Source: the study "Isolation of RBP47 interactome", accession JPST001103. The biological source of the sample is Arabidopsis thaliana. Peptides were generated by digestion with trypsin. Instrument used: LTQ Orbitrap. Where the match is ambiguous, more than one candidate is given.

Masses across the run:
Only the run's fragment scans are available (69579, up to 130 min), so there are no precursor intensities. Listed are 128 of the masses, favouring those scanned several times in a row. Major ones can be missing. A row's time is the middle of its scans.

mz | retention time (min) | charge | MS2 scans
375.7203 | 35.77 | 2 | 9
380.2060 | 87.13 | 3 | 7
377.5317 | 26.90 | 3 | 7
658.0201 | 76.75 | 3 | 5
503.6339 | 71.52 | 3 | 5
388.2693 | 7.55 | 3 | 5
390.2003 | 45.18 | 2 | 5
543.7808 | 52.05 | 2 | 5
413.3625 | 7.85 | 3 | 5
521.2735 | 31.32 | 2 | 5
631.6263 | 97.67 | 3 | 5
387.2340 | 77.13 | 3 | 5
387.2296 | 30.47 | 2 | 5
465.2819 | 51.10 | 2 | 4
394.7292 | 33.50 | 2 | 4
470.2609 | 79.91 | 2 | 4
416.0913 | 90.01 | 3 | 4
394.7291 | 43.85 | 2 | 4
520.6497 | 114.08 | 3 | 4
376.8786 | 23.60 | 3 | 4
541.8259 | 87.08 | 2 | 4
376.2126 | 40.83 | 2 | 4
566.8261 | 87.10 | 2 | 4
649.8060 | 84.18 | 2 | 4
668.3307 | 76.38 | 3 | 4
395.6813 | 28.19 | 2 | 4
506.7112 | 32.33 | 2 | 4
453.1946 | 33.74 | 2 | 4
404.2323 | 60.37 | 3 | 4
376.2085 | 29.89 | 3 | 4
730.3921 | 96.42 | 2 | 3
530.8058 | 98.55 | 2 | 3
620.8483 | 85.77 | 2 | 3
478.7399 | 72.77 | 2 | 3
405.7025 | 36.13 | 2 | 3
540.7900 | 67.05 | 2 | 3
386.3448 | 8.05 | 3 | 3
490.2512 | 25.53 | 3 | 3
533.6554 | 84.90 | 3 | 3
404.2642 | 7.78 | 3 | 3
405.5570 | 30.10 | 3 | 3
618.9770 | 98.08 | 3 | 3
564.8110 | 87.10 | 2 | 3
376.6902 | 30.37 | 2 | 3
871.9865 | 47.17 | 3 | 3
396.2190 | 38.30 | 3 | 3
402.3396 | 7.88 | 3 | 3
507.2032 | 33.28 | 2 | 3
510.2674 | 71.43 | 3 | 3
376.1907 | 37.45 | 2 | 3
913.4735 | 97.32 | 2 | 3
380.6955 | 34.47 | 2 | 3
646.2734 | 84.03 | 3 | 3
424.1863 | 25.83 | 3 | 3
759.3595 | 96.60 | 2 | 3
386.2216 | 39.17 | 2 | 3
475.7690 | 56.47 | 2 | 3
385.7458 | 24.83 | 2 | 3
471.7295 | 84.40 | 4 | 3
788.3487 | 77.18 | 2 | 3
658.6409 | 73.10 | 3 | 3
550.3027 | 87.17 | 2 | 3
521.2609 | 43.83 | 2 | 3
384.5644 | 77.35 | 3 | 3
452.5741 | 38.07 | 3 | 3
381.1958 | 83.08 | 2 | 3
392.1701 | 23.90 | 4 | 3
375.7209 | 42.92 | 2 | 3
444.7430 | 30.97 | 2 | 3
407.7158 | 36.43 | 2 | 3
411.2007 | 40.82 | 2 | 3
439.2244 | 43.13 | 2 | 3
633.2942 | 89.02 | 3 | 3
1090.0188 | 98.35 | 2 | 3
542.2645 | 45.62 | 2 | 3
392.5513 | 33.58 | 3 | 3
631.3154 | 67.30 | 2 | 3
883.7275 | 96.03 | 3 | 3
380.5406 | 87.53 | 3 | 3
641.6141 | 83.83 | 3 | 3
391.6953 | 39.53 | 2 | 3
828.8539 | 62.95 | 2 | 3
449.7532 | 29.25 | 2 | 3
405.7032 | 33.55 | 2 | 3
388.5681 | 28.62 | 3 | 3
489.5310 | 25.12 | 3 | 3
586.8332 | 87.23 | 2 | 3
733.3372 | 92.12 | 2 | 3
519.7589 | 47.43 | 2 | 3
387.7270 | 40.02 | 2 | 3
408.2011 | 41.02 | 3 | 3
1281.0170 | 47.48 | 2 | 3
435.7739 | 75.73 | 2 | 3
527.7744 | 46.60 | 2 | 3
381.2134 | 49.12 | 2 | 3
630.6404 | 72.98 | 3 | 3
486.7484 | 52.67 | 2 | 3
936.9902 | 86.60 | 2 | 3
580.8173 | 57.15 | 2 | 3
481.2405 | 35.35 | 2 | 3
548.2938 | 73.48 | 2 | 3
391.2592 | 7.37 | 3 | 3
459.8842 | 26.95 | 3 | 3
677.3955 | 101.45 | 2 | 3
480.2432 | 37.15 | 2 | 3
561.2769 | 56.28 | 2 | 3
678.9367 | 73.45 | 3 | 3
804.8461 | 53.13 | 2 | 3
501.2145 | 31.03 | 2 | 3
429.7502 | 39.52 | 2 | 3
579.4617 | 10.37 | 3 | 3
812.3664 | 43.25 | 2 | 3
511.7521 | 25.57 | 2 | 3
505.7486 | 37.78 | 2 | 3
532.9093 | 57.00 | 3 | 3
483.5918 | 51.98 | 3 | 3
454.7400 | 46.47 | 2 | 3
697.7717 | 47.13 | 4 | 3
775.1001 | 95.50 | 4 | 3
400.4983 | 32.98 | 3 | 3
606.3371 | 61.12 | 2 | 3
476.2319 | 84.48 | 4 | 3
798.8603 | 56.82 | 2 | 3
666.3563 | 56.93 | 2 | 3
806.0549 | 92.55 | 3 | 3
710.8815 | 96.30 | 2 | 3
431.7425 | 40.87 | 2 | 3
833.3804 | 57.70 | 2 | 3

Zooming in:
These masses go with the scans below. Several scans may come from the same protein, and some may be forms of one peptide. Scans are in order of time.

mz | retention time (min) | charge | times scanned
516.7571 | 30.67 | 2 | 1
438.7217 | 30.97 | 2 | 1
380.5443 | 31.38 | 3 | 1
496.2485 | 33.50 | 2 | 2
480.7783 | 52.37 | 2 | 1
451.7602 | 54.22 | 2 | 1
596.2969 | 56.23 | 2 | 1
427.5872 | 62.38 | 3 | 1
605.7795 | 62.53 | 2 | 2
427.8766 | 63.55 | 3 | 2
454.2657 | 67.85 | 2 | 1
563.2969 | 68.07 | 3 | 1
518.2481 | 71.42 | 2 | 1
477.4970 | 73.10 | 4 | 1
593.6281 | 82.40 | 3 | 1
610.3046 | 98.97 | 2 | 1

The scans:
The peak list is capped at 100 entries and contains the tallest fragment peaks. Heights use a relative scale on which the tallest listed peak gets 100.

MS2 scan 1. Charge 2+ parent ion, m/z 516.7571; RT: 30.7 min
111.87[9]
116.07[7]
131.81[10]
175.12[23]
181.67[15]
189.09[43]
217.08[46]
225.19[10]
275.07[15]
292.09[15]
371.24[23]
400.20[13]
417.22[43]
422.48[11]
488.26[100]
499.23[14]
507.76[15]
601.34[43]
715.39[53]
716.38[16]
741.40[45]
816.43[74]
Fragment annotation:
y1	175.12
y3	417.22
y4	488.26
y5	601.34
y6	715.39
y7	816.43
b2	217.08
y3-NH3	400.20
a2	189.09
Best hit: SETNLANQR
Probability correct: 99%
From: Vacuolar sorting protein 18 (VPS18, F4IDS7)

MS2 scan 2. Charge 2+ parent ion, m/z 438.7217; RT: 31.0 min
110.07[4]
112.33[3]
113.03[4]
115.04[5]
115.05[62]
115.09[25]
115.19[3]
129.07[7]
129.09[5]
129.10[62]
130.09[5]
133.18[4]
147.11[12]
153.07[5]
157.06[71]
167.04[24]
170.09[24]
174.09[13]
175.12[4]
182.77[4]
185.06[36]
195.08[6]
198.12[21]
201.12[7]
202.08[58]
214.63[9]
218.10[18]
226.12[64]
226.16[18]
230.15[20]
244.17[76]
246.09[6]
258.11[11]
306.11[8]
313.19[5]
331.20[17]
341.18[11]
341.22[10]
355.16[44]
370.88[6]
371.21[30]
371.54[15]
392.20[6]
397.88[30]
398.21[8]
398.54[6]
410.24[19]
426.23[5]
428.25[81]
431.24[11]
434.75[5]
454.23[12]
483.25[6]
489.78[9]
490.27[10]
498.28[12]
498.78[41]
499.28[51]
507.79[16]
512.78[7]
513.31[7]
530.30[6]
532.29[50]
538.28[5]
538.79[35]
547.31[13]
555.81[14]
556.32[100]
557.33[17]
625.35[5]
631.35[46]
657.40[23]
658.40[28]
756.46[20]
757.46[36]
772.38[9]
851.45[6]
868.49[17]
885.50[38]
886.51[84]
Fragment annotation:
y1	175.12
y4	431.24
y5	532.29
y6	631.35
b2	246.09
a2	218.10
Best hit: NMVTAQGR
Probability correct: 65%
Alternative assignments: none of these, probability 35%
From: Pectinesterase/pectinesterase inhibitor 3 (PME3, O49006) (or a close relative), if the peptide is right

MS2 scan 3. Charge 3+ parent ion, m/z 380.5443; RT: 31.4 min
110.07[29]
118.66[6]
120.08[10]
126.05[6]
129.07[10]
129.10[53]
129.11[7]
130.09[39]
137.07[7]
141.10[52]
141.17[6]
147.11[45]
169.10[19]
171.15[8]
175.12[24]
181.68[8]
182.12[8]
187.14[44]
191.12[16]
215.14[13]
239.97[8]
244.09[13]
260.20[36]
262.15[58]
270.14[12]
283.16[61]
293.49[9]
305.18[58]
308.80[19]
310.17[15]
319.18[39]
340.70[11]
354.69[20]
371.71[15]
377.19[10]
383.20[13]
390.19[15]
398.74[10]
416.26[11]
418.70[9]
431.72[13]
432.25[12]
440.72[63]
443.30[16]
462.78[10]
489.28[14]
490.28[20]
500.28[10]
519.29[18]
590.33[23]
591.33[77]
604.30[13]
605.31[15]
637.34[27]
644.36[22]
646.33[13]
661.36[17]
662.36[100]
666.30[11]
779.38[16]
Fragment annotation:
y1	147.11
y2	260.20
y4	432.25
b2	215.14
b4	500.28
b5	637.34
b5++	319.18
b6++	354.69
b7++	383.20
b8++	440.72
y1-H2O	129.10
y1-NH3	130.09
b5-H2O++	310.17
b8-H2O++	431.72
a2	187.14
internal AGD	244.09
Imm-H	110.07
Best hit: TLREHAGDLK
Probability correct: 99%
From: Pectinesterase/pectinesterase inhibitor 3 (PME3, O49006)

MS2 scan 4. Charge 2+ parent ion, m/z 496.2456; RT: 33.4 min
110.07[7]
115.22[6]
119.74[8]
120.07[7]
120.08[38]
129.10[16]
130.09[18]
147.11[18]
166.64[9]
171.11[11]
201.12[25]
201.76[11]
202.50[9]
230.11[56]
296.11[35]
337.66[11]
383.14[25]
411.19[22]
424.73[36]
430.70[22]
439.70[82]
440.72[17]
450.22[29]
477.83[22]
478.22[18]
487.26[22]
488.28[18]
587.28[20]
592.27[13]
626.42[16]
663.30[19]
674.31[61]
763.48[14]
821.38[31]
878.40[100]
Fragment annotation:
y1	147.11
y4	450.22
y5	587.28
y6	674.31
y6++	337.66
y7	821.38
y7++	411.19
y8	878.40
y8++	439.70
b2	171.11
y1-H2O	129.10
y1-NH3	130.09
y8-H2O++	430.70
Imm-H	110.07
Imm-F	120.08
Best hit: IGFSHSSEK
Probability correct: 99%
From: At3g57000 (F24I3.80, Q9M1J8)

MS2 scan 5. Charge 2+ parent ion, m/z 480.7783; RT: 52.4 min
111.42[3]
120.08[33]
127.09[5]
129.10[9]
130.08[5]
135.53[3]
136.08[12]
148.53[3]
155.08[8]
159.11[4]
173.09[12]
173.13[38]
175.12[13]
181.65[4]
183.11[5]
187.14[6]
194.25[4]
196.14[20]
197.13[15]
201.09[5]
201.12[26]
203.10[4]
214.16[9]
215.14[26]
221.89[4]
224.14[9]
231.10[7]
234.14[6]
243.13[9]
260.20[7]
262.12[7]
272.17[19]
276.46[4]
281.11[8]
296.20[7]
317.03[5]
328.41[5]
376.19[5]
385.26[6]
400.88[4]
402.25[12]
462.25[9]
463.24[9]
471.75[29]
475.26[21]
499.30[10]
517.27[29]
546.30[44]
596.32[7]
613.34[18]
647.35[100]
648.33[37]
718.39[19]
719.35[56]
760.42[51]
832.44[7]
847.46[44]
Fragment annotation:
y1	175.12
y3	376.19
y4	475.26
y5	546.30
y6	647.35
y7	760.42
y8	847.46
b2	201.12
b2-H2O	183.11
b3-H2O	296.20
a2	173.13
Best hit: LSITAVNSR
Probability correct: 99%
From: At3g57000 (F24I3.80, Q9M1J8)

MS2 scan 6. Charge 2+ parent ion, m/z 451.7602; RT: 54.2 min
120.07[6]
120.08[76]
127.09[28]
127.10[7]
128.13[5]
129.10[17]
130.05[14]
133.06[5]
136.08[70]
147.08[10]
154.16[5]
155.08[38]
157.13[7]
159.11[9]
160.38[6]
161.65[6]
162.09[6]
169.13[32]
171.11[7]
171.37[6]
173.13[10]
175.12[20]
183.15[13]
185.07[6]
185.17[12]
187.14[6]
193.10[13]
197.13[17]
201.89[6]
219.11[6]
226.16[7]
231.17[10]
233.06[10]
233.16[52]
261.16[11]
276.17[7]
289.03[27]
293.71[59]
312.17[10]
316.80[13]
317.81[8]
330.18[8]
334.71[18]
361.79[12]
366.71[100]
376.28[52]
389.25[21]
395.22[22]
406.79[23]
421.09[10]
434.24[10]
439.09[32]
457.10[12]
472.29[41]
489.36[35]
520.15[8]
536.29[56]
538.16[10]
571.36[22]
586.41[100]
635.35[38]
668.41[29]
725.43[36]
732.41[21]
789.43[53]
Fragment annotation:
y1	175.12
y2	276.17
y3	389.25
y4	536.29
y5	635.35
y6	732.41
y6++	366.71
y7	789.43
y7++	395.22
b2	171.11
y4-CH4SO	472.29
y5-CH4SO	571.36
y6-CH4SO	668.41
y6-CH4SO++	334.71
y7-CH4SO	725.43
Best hit: IGPVM(+15.99)ITR
Probability correct: 99%
From: Myrosinase 1 (TGG1, P37702) (or a close relative)

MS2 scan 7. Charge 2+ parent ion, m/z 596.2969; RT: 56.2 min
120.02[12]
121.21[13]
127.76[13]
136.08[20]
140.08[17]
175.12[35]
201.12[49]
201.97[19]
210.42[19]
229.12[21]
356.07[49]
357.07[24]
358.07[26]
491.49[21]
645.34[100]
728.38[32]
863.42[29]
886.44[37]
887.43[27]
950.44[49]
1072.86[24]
Fragment annotation:
y1	175.12
y5	645.34
y7	863.42
y8	950.44
b9	886.44
y6-CH4SO	728.38
Best hit: AAVSAM(+15.99)PELMR
Probability correct: 99%
From: TOG domain-containing protein (AN1_LOCUS22780, A0A654G2K9)

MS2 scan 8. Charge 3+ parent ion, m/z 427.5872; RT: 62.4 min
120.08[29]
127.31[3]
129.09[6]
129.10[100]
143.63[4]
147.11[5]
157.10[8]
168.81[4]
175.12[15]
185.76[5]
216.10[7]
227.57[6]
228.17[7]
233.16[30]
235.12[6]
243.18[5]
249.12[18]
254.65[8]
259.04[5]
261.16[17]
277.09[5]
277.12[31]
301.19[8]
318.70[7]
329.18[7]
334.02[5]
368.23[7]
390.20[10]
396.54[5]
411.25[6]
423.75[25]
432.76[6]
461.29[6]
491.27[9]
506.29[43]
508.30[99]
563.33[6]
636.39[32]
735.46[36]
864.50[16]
Fragment annotation:
y1	175.12
y4	508.30
y4++	254.65
y5	636.39
y5++	318.70
y6	735.46
y6++	368.23
y7	864.50
y7++	432.76
y8++	506.29
b2	157.10
y4-NH3	491.27
y7-H2O++	423.75
a2	129.10
internal VK	228.17
internal LF-CO	233.16
internal PH	235.12
internal FE-CO	249.12
internal LF	261.16
internal FE	277.12
internal LFE	390.20
Imm-F	120.08
Best hit: GVLFEVKPHVR
Probability correct: 99%
From: At3g57000 (F24I3.80, Q9M1J8)

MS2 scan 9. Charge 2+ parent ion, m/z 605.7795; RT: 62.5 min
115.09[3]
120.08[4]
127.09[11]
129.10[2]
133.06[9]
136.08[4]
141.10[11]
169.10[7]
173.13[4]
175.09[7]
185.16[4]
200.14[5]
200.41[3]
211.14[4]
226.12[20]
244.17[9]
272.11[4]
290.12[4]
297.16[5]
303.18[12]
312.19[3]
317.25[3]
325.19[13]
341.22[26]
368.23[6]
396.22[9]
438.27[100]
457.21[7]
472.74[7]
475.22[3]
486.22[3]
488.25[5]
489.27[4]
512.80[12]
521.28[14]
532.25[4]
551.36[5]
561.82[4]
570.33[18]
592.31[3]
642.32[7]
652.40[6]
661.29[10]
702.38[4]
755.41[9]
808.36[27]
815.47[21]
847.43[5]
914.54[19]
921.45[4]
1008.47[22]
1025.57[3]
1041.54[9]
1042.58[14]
Fragment annotation:
y2	303.18
y4	532.25
y5	661.29
y6	808.36
y7	921.45
y8	1008.47
b3	290.12
b3-H2O	272.11
a2	175.09
Imm-F	120.08
Best hit: AMSLFENDQR
Probability correct: 99%
From: Pre-mRNA-processing protein 40A (PRP40A, B6EUA9)
Likely also present: APQVYTIPPPK/2 at m/z 605.84, with b2 169.10, y2 244.17, b3 297.16, y3 341.22, b4 396.22, y4 438.27, y5 551.36, y6 652.40, y7 815.47, y8 914.54

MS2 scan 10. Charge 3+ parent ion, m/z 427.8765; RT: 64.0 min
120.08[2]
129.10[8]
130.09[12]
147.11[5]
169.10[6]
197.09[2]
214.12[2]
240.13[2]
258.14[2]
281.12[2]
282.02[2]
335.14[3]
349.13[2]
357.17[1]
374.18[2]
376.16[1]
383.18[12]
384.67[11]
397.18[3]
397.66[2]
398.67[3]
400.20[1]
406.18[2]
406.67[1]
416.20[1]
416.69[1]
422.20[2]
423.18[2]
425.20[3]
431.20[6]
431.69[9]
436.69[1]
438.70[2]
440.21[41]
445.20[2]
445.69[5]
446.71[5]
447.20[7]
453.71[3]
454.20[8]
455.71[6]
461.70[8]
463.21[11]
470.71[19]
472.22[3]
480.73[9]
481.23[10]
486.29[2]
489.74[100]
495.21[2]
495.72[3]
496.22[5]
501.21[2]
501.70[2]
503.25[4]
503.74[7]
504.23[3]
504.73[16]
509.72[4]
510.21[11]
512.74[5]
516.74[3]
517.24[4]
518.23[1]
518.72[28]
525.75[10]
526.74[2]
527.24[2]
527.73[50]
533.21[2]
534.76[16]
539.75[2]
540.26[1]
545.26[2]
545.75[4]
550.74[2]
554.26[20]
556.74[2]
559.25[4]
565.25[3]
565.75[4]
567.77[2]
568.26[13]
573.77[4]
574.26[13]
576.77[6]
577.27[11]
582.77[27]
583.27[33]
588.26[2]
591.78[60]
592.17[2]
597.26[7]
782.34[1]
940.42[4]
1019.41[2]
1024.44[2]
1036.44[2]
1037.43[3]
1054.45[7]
Fragment annotation: -
Best hit: no reliable match

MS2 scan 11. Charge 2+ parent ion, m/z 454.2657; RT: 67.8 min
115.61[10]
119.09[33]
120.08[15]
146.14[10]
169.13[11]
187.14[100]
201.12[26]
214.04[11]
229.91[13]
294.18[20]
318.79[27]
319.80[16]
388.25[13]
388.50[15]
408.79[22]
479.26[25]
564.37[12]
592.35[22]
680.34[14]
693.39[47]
Fragment annotation:
y2	294.18
y4	479.26
y5	592.35
y6	693.39
a2	187.14
Imm-F	120.08
Best hit: TLTIGQFK
Probability correct: 90%
From: Vacuolar protein sorting-associated protein 29 (VPS29, Q9STT2)

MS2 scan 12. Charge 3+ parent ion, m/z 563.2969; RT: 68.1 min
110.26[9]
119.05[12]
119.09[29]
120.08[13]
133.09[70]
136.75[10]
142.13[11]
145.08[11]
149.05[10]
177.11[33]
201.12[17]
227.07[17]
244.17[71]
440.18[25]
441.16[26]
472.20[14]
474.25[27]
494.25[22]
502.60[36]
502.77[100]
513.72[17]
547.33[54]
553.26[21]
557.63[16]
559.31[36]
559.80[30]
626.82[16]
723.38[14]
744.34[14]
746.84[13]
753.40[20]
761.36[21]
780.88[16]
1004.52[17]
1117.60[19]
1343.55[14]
Fragment annotation:
y2	244.17
y8++	474.25
y9	1004.52
y9++	502.77
y10	1117.60
y10++	559.31
y9-NH3++	494.25
b2-NH3	227.07
b4-H2O	440.18
b4-NH3	441.16
b5-H2O	553.26
b7-H2O	723.38
precursor-NH3+++	557.63
Best hit: QDVDLLGPNNQHLPK
Probability correct: 90%
From: TOG domain-containing protein (AN1_LOCUS22780, A0A654G2K9)

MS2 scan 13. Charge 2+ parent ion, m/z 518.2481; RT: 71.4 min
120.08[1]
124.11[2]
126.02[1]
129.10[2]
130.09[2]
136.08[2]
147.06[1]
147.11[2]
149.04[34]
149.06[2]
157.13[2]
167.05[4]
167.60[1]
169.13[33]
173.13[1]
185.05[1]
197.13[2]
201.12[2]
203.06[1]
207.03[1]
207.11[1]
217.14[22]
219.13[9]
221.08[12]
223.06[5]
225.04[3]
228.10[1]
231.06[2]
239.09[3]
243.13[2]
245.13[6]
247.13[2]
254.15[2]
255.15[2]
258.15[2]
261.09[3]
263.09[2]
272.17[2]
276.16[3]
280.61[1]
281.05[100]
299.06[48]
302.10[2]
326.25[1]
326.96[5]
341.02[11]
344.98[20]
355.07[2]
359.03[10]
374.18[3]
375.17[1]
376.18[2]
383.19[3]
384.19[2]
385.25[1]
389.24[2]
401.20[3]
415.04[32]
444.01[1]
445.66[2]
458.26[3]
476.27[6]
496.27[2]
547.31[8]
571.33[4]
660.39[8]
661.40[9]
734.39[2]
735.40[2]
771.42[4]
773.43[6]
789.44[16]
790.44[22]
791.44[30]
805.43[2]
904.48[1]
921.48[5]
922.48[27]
Fragment annotation:
y2	272.17
y3	458.26
y4	571.33
y5	734.39
y6	805.43
b2	231.06
b3	302.10
y2-NH3	255.15
a2	203.06
Imm-Y	136.08
Best hit: DDAYLWPR
Probability correct: 90%
From: TOG domain-containing protein (AN1_LOCUS22780, A0A654G2K9)
Likely also present: IMEIASLEK/2 at m/z 517.28, with y1 147.11, b2 245.13, y2 276.16, b3 374.18, y3 389.24, y4 476.27, y5 547.31, y6 660.39, y7 789.44

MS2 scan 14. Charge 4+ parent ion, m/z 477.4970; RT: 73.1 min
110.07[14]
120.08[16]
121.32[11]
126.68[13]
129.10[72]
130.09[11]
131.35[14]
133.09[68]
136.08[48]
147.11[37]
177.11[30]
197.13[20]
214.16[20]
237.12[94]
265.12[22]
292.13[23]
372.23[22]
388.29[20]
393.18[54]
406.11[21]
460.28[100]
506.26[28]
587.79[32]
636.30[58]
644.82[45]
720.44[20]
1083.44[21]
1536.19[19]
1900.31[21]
Fragment annotation:
y1	147.11
y3	388.29
y6	720.44
y10++	587.79
y11++	644.82
b2	265.12
b3	393.18
b4	506.26
y1-H2O	129.10
y1-NH3	130.09
y11-NH3++	636.30
a2	237.12
internal YQ	292.13
Imm-H	110.07
Imm-F	120.08
Imm-Y	136.08
Best hit: TYQLLNSDDHANFLKK
Probability correct: 99%
From: At3g57000 (F24I3.80, Q9M1J8)

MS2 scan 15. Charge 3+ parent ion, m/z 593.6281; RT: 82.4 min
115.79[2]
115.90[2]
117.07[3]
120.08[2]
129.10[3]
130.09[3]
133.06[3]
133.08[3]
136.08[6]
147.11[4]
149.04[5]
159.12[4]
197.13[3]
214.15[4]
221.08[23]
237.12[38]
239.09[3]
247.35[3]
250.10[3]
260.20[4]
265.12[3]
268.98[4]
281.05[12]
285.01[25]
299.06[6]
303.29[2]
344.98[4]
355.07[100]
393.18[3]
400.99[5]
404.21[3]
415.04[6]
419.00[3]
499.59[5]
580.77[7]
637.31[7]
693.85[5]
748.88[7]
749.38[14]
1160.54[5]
Relative to scan 14, this peptide measures about 128.10 Da lighter. Recurring here: scan 14's b2, b3 and y1. Shifted by that mass, divided by the ion's charge: scan 14's y3 to 260.20 (y2 here), y11++ to 580.77 (y10++ here).
Fragment annotation:
y1	147.11
y2	260.20
y10	1160.54
y10++	580.77
y11++	637.31
y12++	693.85
b2	265.12
b3	393.18
y1-H2O	129.10
y1-NH3	130.09
y13-H2O++	748.88
y13-NH3++	749.38
a2	237.12
Imm-F	120.08
Imm-Y	136.08
Best hit: TYQLLNSDDHANFLK
Probability correct: 90%
From: At3g57000 (F24I3.80, Q9M1J8)

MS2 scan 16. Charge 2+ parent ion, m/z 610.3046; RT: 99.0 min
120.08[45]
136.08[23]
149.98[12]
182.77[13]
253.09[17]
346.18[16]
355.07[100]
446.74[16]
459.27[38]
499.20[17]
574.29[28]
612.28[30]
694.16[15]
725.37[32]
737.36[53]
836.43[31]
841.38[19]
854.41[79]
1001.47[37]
Fragment annotation:
b2	253.09
b4	499.20
b5	612.28
b6	725.37
b7	854.41
b8	1001.47
Imm-F	120.08
Best hit: DHM(+15.99)VLLEFVT
Probability correct: 99%
From: Green fluorescent protein (GFP, P42212, Aequorea victoria)

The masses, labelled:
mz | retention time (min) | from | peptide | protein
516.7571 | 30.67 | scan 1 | SETNLANQR | VPS18
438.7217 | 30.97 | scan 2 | NMVTAQGR (uncertain) | PME3 (or a close relative), if the peptide is right
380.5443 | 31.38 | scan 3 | TLREHAGDLK | PME3
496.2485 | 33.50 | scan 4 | IGFSHSSEK | F24I3.80
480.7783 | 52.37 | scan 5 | LSITAVNSR | F24I3.80
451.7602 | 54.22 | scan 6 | IGPVM(+15.99)ITR | TGG1 (or a close relative)
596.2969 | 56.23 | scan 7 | AAVSAM(+15.99)PELMR | TOG domain-containing protein (A0A654G2K9)
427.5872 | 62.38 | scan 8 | GVLFEVKPHVR | F24I3.80
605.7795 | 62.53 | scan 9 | AMSLFENDQR | PRP40A
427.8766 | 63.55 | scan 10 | not assigned | -
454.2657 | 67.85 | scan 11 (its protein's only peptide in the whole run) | TLTIGQFK | VPS29 (rests on one peptide)
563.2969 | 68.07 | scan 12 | QDVDLLGPNNQHLPK | TOG domain-containing protein (A0A654G2K9)
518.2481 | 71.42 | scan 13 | DDAYLWPR | TOG domain-containing protein (A0A654G2K9)
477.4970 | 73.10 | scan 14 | TYQLLNSDDHANFLKK | F24I3.80
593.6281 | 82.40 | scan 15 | TYQLLNSDDHANFLK | F24I3.80
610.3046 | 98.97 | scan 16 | DHM(+15.99)VLLEFVT | GFP

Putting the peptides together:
- Scans 4, 5, 8, 14 and 15: 5 peptides of At3g57000 (F24I3.80, Q9M1J8). These scans cover residues 108-123, 164-174, 193-201 and 224-232 of its 298 residues.
- Scans 7, 12 and 13: 3 peptides of TOG domain-containing protein (AN1_LOCUS22780, A0A654G2K9). These scans cover residues 88-95, 733-743 and 1042-1056 of its 1116 residues.